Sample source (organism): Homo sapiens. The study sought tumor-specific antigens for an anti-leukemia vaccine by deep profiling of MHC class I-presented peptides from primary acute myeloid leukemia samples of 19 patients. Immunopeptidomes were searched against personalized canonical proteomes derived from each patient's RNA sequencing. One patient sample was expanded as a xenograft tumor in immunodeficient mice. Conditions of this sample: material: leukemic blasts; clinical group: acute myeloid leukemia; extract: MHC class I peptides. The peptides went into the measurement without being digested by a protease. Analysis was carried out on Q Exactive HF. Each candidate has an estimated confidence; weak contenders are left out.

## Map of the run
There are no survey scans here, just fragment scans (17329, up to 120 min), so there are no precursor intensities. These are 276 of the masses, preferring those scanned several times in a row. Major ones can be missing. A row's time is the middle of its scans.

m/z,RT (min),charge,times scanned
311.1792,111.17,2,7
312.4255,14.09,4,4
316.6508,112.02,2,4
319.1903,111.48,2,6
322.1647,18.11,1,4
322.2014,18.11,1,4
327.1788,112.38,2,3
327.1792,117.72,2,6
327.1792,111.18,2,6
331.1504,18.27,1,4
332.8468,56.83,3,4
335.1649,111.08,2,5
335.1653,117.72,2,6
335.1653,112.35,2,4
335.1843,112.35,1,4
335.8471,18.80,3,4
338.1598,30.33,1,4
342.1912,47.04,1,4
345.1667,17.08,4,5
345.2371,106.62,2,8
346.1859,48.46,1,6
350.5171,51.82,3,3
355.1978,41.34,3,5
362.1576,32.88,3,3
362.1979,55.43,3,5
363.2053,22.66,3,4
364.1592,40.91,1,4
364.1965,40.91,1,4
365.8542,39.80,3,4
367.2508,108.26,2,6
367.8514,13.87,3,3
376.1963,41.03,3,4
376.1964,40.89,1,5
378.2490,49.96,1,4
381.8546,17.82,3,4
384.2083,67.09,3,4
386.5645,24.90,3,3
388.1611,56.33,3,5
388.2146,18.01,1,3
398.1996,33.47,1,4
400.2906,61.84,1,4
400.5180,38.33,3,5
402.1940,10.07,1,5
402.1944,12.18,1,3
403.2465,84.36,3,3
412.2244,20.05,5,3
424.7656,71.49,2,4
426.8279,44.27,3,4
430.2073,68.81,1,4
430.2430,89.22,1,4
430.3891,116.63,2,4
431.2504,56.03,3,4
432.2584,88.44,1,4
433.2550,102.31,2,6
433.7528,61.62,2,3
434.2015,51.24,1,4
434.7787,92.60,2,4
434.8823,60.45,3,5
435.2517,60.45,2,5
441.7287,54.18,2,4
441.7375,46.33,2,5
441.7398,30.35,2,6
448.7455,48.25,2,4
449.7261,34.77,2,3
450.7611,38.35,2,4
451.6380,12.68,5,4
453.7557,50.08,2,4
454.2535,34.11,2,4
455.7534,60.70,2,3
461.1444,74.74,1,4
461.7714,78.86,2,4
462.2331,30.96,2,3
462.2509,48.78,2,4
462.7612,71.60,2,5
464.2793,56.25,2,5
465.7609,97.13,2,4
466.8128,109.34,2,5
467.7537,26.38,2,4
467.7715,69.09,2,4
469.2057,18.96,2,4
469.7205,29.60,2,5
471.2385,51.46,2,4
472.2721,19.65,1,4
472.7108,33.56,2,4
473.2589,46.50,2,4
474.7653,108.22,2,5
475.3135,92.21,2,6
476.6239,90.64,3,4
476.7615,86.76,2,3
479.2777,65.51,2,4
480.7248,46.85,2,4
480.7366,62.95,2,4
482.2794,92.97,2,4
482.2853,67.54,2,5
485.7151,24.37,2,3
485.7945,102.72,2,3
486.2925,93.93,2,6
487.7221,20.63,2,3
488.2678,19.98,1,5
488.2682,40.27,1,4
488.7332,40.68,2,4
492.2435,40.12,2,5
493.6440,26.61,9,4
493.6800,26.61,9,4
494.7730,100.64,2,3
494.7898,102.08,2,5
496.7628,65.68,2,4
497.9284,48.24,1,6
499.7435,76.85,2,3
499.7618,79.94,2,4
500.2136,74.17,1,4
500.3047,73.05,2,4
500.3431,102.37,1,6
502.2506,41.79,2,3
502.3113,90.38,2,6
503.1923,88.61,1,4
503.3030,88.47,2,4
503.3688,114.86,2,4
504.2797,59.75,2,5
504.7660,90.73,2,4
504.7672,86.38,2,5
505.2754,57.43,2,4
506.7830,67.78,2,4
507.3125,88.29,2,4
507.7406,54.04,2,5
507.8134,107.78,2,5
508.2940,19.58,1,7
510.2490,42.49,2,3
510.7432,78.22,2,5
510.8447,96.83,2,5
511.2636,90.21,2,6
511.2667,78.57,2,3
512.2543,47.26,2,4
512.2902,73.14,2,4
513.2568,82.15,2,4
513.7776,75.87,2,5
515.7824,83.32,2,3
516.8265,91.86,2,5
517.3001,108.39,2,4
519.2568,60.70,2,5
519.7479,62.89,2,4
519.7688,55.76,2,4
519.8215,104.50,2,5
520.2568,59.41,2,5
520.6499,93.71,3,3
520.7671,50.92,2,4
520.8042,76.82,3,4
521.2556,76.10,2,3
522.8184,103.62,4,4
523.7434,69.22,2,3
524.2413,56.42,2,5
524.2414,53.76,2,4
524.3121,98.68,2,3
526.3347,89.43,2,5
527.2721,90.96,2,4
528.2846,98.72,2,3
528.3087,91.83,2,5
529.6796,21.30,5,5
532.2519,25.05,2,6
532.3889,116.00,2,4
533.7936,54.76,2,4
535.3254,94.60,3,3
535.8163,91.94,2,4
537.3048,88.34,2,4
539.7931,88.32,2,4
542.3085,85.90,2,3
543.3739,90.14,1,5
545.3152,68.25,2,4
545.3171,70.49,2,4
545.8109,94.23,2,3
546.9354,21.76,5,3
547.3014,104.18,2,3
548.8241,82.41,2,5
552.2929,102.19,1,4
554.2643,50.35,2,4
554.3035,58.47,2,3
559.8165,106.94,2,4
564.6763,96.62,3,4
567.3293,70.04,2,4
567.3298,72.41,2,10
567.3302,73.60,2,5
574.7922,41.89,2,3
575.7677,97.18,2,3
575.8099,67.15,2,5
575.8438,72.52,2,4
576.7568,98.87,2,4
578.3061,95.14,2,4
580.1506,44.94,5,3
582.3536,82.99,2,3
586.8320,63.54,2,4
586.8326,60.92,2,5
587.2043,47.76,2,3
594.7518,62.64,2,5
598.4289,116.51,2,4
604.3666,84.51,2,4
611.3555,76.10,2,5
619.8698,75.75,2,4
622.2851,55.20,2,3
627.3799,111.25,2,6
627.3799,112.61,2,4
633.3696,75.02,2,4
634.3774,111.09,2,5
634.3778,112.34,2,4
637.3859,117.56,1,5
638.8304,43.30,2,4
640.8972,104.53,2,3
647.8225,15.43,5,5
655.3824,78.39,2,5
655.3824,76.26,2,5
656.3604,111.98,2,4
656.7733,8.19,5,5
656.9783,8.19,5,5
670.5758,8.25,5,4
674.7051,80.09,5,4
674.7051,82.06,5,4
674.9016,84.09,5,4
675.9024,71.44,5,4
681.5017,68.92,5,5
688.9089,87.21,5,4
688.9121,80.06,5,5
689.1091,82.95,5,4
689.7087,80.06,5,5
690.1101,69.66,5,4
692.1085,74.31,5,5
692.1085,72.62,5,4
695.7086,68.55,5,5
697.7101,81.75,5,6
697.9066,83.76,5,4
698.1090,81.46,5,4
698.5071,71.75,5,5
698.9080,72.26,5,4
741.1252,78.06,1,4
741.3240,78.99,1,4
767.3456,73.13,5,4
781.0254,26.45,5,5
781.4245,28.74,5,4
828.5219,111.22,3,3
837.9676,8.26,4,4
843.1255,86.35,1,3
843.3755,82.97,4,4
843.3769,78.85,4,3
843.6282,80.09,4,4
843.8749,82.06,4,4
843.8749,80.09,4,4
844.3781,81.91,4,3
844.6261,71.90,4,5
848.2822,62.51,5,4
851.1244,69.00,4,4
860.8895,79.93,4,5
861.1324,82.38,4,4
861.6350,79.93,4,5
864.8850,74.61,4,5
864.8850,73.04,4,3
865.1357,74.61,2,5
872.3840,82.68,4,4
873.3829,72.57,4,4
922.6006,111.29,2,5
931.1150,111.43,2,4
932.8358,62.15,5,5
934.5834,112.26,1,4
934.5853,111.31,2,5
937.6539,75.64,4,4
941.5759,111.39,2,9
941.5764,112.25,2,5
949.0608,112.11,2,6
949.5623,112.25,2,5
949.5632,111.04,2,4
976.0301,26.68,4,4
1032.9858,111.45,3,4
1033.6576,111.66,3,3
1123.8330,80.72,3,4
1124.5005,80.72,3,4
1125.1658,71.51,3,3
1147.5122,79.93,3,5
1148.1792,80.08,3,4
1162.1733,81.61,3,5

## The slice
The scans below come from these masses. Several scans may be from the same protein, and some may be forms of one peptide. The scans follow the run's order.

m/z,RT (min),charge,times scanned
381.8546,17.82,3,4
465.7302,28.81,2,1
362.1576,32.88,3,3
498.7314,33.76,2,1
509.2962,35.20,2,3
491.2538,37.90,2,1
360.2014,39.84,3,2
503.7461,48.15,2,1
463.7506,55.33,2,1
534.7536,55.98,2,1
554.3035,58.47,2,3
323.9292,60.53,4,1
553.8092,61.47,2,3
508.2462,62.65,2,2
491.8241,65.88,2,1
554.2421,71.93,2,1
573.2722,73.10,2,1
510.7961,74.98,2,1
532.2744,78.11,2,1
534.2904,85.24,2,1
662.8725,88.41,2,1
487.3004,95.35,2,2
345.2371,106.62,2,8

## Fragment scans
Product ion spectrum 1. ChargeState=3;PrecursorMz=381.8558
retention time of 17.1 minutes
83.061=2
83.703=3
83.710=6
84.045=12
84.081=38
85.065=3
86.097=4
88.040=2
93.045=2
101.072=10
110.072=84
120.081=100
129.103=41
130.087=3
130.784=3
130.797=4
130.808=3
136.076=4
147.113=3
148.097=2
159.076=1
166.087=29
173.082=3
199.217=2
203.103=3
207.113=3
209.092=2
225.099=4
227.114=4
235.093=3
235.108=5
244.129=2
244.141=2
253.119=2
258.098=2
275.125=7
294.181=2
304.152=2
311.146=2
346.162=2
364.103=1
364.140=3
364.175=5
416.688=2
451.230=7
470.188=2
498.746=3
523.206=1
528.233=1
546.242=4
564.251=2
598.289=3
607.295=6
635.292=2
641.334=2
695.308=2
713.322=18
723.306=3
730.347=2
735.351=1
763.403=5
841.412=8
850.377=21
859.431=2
Best hit: HSRPEQDKF
ID confidence: 99%
Source protein: Dynactin subunit 2 (DCTN2, Q13561)
Assigned peaks: 84.05 = immonium E-H2O, 84.08 = immonium K-NH3, 88.04 = immonium D, 101.07 = immonium Q, 110.07 = immonium H, 120.08 = immonium F, 166.09 = y1, 225.10 = b2, 244.13 = int DK, 244.14 = int SR, 294.18 = y2, 304.15 = b5²⁺, 364.18 = b3-NH3, 416.69 = b7-H2O²⁺, 451.23 = y7-H2O²⁺, 470.19 = int PEQD, 607.30 = b5, 735.35 = b6, 850.38 = b7

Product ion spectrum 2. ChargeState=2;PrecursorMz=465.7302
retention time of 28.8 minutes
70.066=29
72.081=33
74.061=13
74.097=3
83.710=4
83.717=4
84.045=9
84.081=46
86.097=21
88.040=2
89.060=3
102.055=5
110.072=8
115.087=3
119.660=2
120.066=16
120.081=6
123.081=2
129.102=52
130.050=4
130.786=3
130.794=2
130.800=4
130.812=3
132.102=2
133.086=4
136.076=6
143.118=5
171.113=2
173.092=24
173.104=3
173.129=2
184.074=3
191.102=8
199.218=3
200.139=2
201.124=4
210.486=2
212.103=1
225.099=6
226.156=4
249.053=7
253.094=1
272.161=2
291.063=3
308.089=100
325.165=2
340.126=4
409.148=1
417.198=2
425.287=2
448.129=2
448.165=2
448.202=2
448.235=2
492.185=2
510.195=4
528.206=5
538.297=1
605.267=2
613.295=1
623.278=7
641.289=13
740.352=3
Best hit: SHDSTLVAT
ID confidence: 99%
Source protein: Angio-associated migratory cell protein (AAMP, Q13685)
Assigned peaks: 72.08 = immonium V, 74.06 = immonium T, 86.10 = immonium L/I, 88.04 = immonium D, 102.06 = y1-H2O, 110.07 = immonium H, 120.07 = y1, 173.09 = y2-H2O, 191.10 = y2, 225.10 = b2, 272.16 = y3-H2O, 340.13 = b3, 409.15 = b4-H2O, 417.20 = int DSTL, 510.20 = b5-H2O, 528.21 = b5, 613.30 = a6, 623.28 = b6-H2O, 641.29 = b6, 740.35 = b7

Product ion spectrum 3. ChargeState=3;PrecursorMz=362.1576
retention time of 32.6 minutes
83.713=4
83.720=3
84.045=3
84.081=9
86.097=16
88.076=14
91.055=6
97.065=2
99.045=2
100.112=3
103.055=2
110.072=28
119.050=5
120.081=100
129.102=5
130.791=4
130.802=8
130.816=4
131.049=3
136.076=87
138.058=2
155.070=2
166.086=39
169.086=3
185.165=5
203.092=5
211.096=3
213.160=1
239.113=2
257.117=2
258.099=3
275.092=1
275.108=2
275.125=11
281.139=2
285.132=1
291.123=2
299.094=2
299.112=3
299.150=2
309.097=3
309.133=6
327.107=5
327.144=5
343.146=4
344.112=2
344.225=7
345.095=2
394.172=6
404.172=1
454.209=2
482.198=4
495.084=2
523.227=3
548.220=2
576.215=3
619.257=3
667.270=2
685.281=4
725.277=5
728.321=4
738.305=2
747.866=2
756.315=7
Best hit: HHHTDGAYF
ID confidence: 99%
Source protein: Casein kinase II subunit beta (CSNK2B, P67870)
Assigned peaks: 110.07 = immonium H, 120.08 = immonium F, 136.08 = immonium Y, 166.09 = y1, 239.11 = int HT, 257.12 = b4²⁺, 275.13 = b2, 343.15 = b6²⁺, 394.17 = b3-H2O, 667.27 = b6-H2O, 685.28 = b6, 728.32 = a7, 738.31 = b7-H2O, 756.32 = b7

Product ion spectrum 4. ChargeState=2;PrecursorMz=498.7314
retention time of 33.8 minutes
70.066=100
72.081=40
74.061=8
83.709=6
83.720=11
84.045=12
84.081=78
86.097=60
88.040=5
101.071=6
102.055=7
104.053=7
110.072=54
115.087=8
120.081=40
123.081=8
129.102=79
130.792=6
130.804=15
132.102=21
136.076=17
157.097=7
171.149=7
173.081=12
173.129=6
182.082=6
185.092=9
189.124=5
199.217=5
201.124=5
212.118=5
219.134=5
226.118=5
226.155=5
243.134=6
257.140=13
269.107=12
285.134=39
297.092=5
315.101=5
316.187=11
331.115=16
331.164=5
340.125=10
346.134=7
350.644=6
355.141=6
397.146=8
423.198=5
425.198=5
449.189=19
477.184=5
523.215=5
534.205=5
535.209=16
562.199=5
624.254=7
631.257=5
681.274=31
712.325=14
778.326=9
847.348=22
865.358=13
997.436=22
Best hit: FHSHDGPSL
ID confidence: 99%
Source protein: Zinc transporter 7 (SLC30A7, Q8NEW0)
Assigned peaks: 70.07 = immonium P, 86.10 = immonium L/I, 88.04 = immonium D, 110.07 = immonium H, 120.08 = immonium F, 132.10 = y1, 157.10 = int PS-CO, 185.09 = int PS, 201.12 = y2-H2O, 219.13 = y2, 257.14 = a2, 285.13 = b2, 316.19 = y3, 340.13 = int SHD, 397.15 = int SHDG, 425.20 = y8²⁺, 477.18 = int HSHD, 624.25 = b5, 681.27 = b6, 712.33 = y7, 778.33 = b7, 847.35 = b8-H2O, 865.36 = b8

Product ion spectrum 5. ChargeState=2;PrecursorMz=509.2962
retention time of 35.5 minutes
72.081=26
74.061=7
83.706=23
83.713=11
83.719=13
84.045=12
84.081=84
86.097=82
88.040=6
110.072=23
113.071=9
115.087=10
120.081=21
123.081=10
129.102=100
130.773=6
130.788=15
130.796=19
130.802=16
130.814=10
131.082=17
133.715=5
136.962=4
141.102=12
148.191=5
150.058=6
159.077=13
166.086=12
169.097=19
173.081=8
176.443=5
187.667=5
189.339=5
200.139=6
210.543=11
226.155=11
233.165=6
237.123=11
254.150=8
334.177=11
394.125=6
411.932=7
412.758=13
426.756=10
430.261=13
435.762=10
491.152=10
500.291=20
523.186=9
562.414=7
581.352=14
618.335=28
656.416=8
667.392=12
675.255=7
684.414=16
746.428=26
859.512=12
Best hit: GTLKRQPAF
ID confidence: 99%
Source protein: Protein C-ets-2 (ETS2, P15036)
Assigned peaks: 74.06 = immonium T, 84.05 = immonium Q-NH3, 84.08 = immonium K-NH3, 86.10 = immonium L/I, 120.08 = immonium F, 131.08 = a2, 159.08 = b2, 166.09 = y1, 237.12 = y2, 254.15 = b3-H2O, 334.18 = y3, 426.76 = b8²⁺, 430.26 = y7²⁺, 500.29 = parent-H2O²⁺, 618.34 = y5, 656.42 = a6, 667.39 = b6-NH3, 684.41 = b6, 746.43 = y6, 859.51 = y7

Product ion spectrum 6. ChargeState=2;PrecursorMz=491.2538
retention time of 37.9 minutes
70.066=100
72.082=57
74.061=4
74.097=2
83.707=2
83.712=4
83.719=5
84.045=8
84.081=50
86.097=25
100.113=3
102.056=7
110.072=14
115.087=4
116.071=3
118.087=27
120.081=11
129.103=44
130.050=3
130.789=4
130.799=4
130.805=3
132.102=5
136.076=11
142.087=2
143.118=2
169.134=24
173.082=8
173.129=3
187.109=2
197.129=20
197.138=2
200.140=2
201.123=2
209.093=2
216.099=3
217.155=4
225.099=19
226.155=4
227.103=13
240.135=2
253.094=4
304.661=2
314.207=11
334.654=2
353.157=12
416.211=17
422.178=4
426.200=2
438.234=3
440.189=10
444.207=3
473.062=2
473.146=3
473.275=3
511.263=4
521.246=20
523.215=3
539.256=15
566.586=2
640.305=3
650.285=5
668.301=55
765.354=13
Best hit: SHQSVEPVV
ID confidence: 99%
Source protein: Large proline-rich protein BAG6 (BAG6, P46379)
Assigned peaks: 70.07 = immonium P, 72.08 = immonium V, 84.05 = immonium E-H2O, 102.06 = immonium E, 110.07 = immonium H, 118.09 = y1, 169.13 = int PV-CO, 187.11 = int SV, 197.13 = int PV, 209.09 = int EP-H2O, 216.10 = int QS, 217.16 = y2, 225.10 = b2, 227.10 = int EP, 314.21 = y3, 334.65 = b6²⁺, 353.16 = b3, 422.18 = b4-H2O, 440.19 = b4, 444.21 = int QSVE, 511.26 = a5, 521.25 = b5-H2O, 539.26 = b5, 640.31 = a6, 650.29 = b6-H2O, 668.30 = b6, 765.35 = b7

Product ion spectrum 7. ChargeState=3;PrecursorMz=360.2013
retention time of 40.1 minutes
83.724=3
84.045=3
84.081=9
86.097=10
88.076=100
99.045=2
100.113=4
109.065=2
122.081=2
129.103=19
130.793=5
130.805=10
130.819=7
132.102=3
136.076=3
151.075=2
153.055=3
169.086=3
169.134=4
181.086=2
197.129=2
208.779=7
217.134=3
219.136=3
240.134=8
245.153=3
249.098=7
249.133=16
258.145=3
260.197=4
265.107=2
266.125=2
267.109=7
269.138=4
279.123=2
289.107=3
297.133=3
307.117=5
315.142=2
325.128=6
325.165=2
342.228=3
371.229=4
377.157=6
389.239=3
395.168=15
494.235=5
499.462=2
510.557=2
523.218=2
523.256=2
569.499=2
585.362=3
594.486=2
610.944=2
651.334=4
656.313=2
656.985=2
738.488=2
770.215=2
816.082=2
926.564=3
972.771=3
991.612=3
Best hit: EHQVPVEKL
ID confidence: 99%
Source protein: Microtubule-actin cross-linking factor 1, isoforms 1/2/3/4/5 (MACF1, Q9UPN3)
Assigned peaks: 84.05 = immonium E-H2O, 84.08 = immonium K-NH3, 86.10 = immonium L/I, 132.10 = y1, 249.10 = b2-H2O, 260.20 = y2, 267.11 = b2, 371.23 = y3-H2O, 377.16 = b3-H2O, 389.24 = y3, 395.17 = b3, 494.24 = b4, 585.36 = y5

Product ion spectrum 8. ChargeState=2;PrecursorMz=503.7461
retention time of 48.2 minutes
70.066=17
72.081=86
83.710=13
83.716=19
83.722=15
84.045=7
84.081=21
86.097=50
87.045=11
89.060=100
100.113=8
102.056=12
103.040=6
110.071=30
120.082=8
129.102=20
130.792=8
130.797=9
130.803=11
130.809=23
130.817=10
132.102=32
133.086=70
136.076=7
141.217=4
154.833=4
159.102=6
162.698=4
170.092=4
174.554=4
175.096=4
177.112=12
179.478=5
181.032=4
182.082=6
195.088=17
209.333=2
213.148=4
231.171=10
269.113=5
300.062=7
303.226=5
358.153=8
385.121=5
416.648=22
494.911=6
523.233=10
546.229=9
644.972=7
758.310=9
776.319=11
Best hit: GHYSTTEVL
ID confidence: 99%
Source protein: GA-binding protein subunit beta-1 (GABPB1, Q06547)
Assigned peaks: 72.08 = immonium V, 84.05 = immonium E-H2O, 86.10 = immonium L/I, 102.06 = immonium E, 110.07 = immonium H, 132.10 = y1, 136.08 = immonium Y, 195.09 = b2, 231.17 = y2, 358.15 = b3, 546.23 = b5, 758.31 = b7-H2O, 776.32 = b7

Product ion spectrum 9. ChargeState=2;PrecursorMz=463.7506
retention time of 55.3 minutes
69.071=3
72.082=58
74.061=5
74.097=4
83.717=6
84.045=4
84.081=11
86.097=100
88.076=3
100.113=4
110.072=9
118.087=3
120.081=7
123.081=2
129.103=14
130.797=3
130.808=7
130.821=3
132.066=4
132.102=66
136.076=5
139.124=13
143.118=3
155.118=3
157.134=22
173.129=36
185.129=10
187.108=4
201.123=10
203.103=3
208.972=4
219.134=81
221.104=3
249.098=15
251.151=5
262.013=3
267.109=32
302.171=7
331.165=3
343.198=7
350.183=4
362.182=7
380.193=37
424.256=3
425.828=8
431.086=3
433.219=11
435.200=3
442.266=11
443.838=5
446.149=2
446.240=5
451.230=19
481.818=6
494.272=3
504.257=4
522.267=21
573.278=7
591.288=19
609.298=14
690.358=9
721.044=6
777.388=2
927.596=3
Best hit: EHIAASVSI
ID confidence: 99%
Source protein: Large proline-rich protein BAG6 (BAG6, P46379)
Assigned peaks: 72.08 = immonium V, 84.05 = immonium E-H2O, 86.10 = immonium L/I, 110.07 = immonium H, 132.10 = y1, 157.13 = int IA-CO, 185.13 = int IA, 187.11 = int SV, 201.12 = y2-H2O, 219.13 = y2, 249.10 = b2-H2O, 251.15 = int HI, 267.11 = b2, 343.20 = int IAAS, 362.18 = b3-H2O, 380.19 = b3, 433.22 = b4-H2O, 451.23 = b4, 494.27 = a5, 504.26 = b5-H2O, 522.27 = b5, 591.29 = b6-H2O, 609.30 = b6, 690.36 = b7-H2O, 777.39 = b8-H2O

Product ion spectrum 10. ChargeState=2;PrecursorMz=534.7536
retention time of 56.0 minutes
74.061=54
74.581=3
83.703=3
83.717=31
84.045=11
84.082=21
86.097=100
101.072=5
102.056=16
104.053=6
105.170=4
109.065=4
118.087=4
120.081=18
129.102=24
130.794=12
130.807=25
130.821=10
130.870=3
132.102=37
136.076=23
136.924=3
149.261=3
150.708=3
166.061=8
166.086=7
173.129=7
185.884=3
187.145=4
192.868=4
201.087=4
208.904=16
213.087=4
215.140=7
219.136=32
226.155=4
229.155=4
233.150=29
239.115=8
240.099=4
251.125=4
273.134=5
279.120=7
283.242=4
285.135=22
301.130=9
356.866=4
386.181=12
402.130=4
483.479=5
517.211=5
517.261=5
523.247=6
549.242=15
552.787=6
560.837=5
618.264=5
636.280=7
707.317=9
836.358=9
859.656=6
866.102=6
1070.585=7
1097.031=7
Best hit: FHTSYAETL
ID confidence: 99%
Source protein: Microtubule-actin cross-linking factor 1, isoforms 1/2/3/4/5 (MACF1, Q9UPN3)
Assigned peaks: 74.06 = immonium T, 84.05 = immonium E-H2O, 86.10 = immonium L/I, 102.06 = immonium E, 120.08 = immonium F, 132.10 = y1, 136.08 = immonium Y, 215.14 = y2-H2O, 233.15 = y2, 285.14 = b2, 386.18 = b3, 618.26 = b5-H2O, 636.28 = b5, 707.32 = b6, 836.36 = b7

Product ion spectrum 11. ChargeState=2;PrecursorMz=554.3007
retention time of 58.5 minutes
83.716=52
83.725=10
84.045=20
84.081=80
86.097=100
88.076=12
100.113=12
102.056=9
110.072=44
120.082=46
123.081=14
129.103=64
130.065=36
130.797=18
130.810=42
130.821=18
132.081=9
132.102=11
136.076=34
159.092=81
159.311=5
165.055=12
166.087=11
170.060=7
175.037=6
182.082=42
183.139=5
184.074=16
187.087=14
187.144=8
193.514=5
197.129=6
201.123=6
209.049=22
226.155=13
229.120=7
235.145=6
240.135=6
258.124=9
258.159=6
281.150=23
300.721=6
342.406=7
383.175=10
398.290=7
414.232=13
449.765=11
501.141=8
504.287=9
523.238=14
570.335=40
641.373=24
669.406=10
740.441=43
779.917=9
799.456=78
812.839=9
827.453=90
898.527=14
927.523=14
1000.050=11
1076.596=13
Best hit: RLKGDAWVY
ID confidence: 99%
Source protein: Maternal embryonic leucine zipper kinase (MELK, Q14680)
Assigned peaks: 84.08 = immonium K-NH3, 86.10 = immonium L/I, 136.08 = immonium Y, 159.09 = immonium W, 182.08 = y1, 281.15 = y2, 398.29 = b3, 414.23 = b7²⁺, 570.34 = b5, 641.37 = b6, 799.46 = a7, 827.45 = b7

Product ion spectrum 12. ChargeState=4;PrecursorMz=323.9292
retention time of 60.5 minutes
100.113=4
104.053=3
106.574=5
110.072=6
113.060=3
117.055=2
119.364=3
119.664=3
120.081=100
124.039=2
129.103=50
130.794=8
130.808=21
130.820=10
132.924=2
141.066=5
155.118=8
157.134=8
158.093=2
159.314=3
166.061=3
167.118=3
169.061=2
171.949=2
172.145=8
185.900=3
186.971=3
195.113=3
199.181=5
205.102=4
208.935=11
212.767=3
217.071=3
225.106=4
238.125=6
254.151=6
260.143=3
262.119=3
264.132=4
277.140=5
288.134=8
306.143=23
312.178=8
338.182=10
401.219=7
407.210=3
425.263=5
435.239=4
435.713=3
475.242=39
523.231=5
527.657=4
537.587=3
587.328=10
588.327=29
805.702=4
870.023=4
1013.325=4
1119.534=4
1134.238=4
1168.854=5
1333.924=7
Best hit: KMFNALIHRY
ID confidence: 99%
Source protein: Microtubule-actin cross-linking factor 1, isoforms 1/2/3/4/5 (MACF1, Q9UPN3)
Assigned peaks: 104.05 = immonium M, 110.07 = immonium H, 120.08 = immonium F, 238.13 = y3²⁺, 260.14 = b2, 262.12 = int FN, 288.13 = b5-NH3²⁺, 338.18 = y2, 401.22 = b7-NH3²⁺, 407.21 = b3, 435.24 = y7-NH3²⁺, 475.24 = y3, 588.33 = y4

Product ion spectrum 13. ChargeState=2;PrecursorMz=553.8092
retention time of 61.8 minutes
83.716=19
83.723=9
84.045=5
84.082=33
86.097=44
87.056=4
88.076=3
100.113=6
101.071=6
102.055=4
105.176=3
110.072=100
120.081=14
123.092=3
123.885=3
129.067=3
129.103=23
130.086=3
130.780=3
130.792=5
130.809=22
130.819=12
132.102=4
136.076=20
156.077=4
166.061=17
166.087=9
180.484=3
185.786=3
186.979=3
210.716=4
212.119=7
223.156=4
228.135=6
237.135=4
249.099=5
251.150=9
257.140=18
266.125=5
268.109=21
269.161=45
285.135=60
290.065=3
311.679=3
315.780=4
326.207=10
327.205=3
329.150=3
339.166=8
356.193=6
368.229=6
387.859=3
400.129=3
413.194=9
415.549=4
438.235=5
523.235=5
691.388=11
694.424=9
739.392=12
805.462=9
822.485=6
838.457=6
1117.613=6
Best hit: FHQVQVVHL
ID confidence: 99%
Source protein: Probable bifunctional dTTP/UTP pyrophosphatase/methyltransferase protein (ASMTL, O95671)
Assigned peaks: 84.05 = immonium Q-NH3, 86.10 = immonium L/I, 101.07 = immonium Q, 110.07 = immonium H, 120.08 = immonium F, 132.10 = y1, 228.14 = int QV, 237.14 = int VH, 251.15 = y2-H2O, 257.14 = a2, 266.13 = int HQ, 269.16 = y2, 285.14 = b2, 327.21 = int VQV, 356.19 = int QVQ, 368.23 = y3, 413.19 = b3, 694.42 = y6, 739.39 = b6, 805.46 = y7-NH3, 822.49 = y7, 838.46 = b7

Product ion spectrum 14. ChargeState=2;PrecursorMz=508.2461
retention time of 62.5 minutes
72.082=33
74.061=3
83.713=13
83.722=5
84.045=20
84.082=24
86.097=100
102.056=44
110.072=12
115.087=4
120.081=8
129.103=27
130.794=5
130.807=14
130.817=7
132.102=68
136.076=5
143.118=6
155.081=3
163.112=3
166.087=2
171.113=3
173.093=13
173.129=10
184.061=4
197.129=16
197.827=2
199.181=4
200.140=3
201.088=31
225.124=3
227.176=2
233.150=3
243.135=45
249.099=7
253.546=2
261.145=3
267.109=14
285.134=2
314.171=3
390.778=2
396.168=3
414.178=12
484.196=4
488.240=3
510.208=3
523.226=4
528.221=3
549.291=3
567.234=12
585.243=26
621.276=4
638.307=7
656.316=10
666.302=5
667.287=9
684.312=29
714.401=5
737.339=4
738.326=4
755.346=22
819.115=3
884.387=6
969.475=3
Best hit: EHFNGVAEL
ID confidence: 99%
Source protein: Serine/threonine-protein phosphatase 2A 56 kDa regulatory subunit alpha isoform (PPP2R5A, Q15172) (or a close relative)
Assigned peaks: 72.08 = immonium V, 84.05 = immonium E-H2O, 86.10 = immonium L/I, 102.06 = a1, 110.07 = immonium H, 120.08 = immonium F, 132.10 = y1, 143.12 = int VA-CO, 171.11 = int VA, 173.09 = int AE-CO, 201.09 = int AE, 243.14 = y2-H2O, 249.10 = b2-H2O, 261.15 = y2, 267.11 = b2, 285.13 = int HF, 314.17 = y3-H2O, 396.17 = b3-H2O, 414.18 = b3, 510.21 = b4-H2O, 528.22 = b4, 567.23 = b5-H2O, 585.24 = b5, 656.32 = a6, 666.30 = b6-H2O, 667.29 = b6-NH3, 684.31 = b6, 737.34 = b7-H2O, 738.33 = b7-NH3, 755.35 = b7, 884.39 = b8

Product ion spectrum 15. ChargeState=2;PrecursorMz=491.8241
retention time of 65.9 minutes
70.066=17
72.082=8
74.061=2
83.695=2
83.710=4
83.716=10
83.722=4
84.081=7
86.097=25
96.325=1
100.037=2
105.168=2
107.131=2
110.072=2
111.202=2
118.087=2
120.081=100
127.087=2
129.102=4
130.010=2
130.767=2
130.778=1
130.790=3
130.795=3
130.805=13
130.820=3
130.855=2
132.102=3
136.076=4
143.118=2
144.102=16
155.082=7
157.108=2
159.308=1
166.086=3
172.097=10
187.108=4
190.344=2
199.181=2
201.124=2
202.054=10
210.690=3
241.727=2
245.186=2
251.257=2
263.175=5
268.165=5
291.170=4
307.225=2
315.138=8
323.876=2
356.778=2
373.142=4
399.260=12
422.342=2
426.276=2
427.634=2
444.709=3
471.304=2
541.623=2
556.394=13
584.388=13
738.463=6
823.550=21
Best hit: RVKSIPGLL
ID confidence: 90%
Source protein: Dedicator of cytokinesis protein 8 (DOCK8, Q8NF50)
Assigned peaks: 70.07 = immonium P, 72.08 = immonium V, 84.08 = immonium K-NH3, 86.10 = immonium L/I, 132.10 = y1, 245.19 = y2, 268.17 = int IPG, 399.26 = y4, 426.28 = b8²⁺, 471.30 = b4, 556.39 = a5, 584.39 = b5, 738.46 = b7

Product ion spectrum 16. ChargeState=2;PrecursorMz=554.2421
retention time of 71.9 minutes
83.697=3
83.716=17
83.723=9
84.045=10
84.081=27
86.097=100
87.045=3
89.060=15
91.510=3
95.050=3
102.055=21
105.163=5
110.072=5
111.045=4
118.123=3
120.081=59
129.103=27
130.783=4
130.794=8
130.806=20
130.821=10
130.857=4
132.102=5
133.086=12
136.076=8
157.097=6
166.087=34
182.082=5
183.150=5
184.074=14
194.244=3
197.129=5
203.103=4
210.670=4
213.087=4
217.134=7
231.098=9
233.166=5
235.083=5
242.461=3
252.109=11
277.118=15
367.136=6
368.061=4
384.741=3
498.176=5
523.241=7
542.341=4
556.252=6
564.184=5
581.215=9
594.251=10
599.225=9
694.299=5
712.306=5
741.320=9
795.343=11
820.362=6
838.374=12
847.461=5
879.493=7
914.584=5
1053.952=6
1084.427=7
Best hit: NHDMTLTEF
ID confidence: 99%
Source protein: Heme A synthase COX15 (COX15, Q7KZN9)
Assigned peaks: 84.05 = immonium E-H2O, 86.10 = immonium L/I, 102.06 = immonium E, 110.07 = immonium H, 120.08 = immonium F, 166.09 = y1, 203.10 = int TE-CO, 213.09 = int TE-H2O, 231.10 = int TE, 235.08 = b2-NH3, 252.11 = b2, 277.12 = y2-H2O, 367.14 = b3, 498.18 = b4, 581.22 = b5-H2O, 599.23 = b5, 694.30 = b6-H2O, 712.31 = b6, 795.34 = b7-H2O

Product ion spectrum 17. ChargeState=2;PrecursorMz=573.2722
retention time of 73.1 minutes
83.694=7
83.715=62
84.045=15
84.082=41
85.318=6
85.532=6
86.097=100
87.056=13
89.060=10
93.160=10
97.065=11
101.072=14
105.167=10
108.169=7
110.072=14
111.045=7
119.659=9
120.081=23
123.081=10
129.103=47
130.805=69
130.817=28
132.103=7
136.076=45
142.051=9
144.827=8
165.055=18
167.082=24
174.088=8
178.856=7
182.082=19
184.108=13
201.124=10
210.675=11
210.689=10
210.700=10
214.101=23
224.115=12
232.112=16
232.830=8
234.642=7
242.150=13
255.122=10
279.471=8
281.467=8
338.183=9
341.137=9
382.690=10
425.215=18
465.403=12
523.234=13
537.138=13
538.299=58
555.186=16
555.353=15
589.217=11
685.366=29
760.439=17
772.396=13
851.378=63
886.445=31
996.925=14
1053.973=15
Best hit: QMNSFLSRY
ID confidence: 99%
Source protein: Exocyst complex component 3 (EXOC3, O60645)
Assigned peaks: 84.05 = immonium Q-NH3, 86.10 = immonium L/I, 87.06 = immonium N, 101.07 = a1, 120.08 = immonium F, 136.08 = immonium Y, 182.08 = y1, 232.11 = a2, 338.18 = y2, 425.22 = y3, 538.30 = y4, 685.37 = y5, 772.40 = y6, 886.45 = y7

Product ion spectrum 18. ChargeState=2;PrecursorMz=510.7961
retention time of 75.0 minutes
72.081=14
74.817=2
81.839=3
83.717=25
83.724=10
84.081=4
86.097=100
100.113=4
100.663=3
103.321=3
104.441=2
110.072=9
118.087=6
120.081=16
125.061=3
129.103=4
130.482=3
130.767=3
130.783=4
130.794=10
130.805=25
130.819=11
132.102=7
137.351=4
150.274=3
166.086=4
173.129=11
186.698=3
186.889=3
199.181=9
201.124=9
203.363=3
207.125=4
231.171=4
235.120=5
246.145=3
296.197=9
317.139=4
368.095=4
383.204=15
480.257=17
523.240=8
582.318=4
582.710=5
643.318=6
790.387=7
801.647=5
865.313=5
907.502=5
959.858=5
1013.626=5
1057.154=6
Best hit: ISIINPHNL
ID confidence: 99%
Source protein: Microtubule-actin cross-linking factor 1, isoforms 1/2/3/4/5 (MACF1, Q9UPN3)
Assigned peaks: 86.10 = immonium L/I, 110.07 = immonium H, 132.10 = y1, 173.13 = a2, 201.12 = b2, 207.13 = int PH-CO, 235.12 = int PH, 246.15 = y2, 296.20 = b3-H2O, 383.20 = y3, 480.26 = y4, 907.50 = y8

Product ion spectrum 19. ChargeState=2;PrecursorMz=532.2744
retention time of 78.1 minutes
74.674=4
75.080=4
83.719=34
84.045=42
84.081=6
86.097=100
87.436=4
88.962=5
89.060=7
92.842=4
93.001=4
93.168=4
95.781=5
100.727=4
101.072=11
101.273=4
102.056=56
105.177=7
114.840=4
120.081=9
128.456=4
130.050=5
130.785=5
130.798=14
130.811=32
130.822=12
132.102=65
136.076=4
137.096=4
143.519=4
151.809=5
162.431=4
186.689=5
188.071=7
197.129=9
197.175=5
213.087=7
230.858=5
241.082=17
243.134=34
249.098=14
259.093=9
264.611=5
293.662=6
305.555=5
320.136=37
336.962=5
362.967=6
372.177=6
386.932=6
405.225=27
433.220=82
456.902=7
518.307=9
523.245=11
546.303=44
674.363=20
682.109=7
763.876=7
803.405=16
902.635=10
Best hit: (pyro)-QHALLQEEL
ID confidence: 99%
Source protein: Rho guanine nucleotide exchange factor 2 (ARHGEF2, Q92974)
Assigned peaks: 84.05 = a1, 86.10 = immonium L/I, 101.07 = immonium Q, 102.06 = immonium E, 132.10 = y1, 241.08 = int EE-H2O, 243.13 = y2-H2O, 249.10 = b2, 259.09 = int EE, 320.14 = b3, 372.18 = y3-H2O, 405.23 = a4, 433.22 = b4, 518.31 = a5, 546.30 = b5, 674.36 = b6, 803.41 = b7

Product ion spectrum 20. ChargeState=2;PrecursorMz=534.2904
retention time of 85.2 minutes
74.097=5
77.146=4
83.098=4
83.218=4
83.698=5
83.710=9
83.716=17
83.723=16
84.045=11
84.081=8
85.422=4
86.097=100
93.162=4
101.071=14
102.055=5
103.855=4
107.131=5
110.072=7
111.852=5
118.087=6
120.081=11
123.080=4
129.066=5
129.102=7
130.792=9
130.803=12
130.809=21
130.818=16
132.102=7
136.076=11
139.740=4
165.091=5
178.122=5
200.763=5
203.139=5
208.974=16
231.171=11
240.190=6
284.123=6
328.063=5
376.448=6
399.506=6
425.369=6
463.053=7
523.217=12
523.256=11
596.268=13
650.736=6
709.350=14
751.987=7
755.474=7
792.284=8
Best hit: THDELIQLV
ID confidence: 95%
Source protein: Rab11 family-interacting protein 1 (RAB11FIP1, Q6WKZ4)
Assigned peaks: 84.05 = immonium E-H2O, 86.10 = immonium L/I, 101.07 = immonium Q, 102.06 = immonium E, 110.07 = immonium H, 118.09 = y1, 231.17 = y2, 596.27 = b5, 709.35 = b6

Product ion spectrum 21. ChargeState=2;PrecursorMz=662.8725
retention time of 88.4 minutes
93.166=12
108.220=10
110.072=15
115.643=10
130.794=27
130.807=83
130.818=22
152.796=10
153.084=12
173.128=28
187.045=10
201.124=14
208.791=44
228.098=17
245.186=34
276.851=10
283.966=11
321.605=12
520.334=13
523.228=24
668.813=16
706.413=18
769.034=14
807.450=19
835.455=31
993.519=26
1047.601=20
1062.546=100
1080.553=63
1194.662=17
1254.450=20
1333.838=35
Best hit: HRILWESASLL
ID confidence: 99%
Source protein: Complement C3 (C3, Q2UVX4, Bos taurus), a common contaminant
Assigned peaks: 110.07 = immonium H, 245.19 = y2, 520.33 = b4, 706.41 = b5, 835.46 = b6, 993.52 = b8, 1062.55 = b9-H2O, 1080.55 = b9

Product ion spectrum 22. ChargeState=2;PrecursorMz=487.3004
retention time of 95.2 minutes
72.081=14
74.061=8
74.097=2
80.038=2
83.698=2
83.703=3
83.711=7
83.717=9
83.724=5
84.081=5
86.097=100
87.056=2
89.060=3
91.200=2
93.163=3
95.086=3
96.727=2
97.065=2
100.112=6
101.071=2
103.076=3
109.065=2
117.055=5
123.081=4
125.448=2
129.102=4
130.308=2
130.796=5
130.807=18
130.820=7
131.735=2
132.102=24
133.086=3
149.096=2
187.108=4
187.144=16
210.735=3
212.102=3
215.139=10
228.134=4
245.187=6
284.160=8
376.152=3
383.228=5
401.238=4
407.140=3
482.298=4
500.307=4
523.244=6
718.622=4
Best hit: LTSVVQTLL
ID confidence: 90%
Source protein: Heat shock factor-binding protein 1 (HSBP1, O75506)
Assigned peaks: 72.08 = immonium V, 74.06 = immonium T, 86.10 = immonium L/I, 101.07 = immonium Q, 132.10 = y1, 187.11 = int SV, 187.14 = a2, 215.14 = b2, 228.13 = int VQ, 245.19 = y2, 284.16 = b3-H2O, 383.23 = b4-H2O, 401.24 = b4, 482.30 = b5-H2O, 500.31 = b5

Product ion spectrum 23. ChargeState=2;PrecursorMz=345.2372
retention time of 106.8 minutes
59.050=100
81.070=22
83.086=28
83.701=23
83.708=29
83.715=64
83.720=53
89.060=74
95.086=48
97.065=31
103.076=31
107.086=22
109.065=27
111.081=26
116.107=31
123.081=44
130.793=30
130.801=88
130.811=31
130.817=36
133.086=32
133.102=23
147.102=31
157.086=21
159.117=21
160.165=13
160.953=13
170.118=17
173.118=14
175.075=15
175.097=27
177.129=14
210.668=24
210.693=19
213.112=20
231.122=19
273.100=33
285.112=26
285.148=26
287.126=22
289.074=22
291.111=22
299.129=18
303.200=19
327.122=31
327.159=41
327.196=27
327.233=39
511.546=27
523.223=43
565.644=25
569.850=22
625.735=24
Best hit: no peptide assigned

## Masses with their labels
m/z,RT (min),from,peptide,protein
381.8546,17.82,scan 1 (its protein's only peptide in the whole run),HSRPEQDKF,DCTN2 (rests on one peptide)
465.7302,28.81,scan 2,SHDSTLVAT,AAMP
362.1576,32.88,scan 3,HHHTDGAYF,CSNK2B
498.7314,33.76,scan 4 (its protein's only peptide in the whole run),FHSHDGPSL,SLC30A7 (rests on one peptide)
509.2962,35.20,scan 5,GTLKRQPAF,ETS2
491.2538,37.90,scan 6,SHQSVEPVV,BAG6
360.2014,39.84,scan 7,EHQVPVEKL,MACF1
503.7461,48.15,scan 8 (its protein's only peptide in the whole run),GHYSTTEVL,GABPB1 (rests on one peptide)
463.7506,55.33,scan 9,EHIAASVSI,BAG6
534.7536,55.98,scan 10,FHTSYAETL,MACF1
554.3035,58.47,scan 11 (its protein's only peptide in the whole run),RLKGDAWVY,MELK (rests on one peptide)
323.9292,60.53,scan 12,KMFNALIHRY,MACF1
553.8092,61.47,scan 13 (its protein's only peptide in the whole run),FHQVQVVHL,ASMTL (rests on one peptide)
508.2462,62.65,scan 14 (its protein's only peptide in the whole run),EHFNGVAEL,PPP2R5A (or a close relative) (rests on one peptide)
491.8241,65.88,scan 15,RVKSIPGLL,DOCK8
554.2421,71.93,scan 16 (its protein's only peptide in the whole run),NHDMTLTEF,COX15 (rests on one peptide)
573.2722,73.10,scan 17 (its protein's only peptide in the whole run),QMNSFLSRY,EXOC3 (rests on one peptide)
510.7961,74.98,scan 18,ISIINPHNL,MACF1
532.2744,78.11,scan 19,(pyro)-QHALLQEEL,ARHGEF2
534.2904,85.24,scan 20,THDELIQLV,RAB11FIP1
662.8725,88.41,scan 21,HRILWESASLL,"C3 of Bos taurus, a contaminant"
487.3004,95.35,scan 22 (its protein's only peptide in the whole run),LTSVVQTLL,HSBP1 (rests on one peptide)
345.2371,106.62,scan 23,not assigned,-

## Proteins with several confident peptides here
- Scans 6 and 9: 2 peptides of Large proline-rich protein BAG6 (BAG6, P46379). These scans cover residues 44-52 and 447-455 of its 1132 residues.
- Scans 7, 10, 12 and 18: 4 peptides of Microtubule-actin cross-linking factor 1, isoforms 1/2/3/4/5 (MACF1, Q9UPN3). These scans cover residues 227-236, 650-658, 2870-2878 and 4053-4061 of its 7388 residues.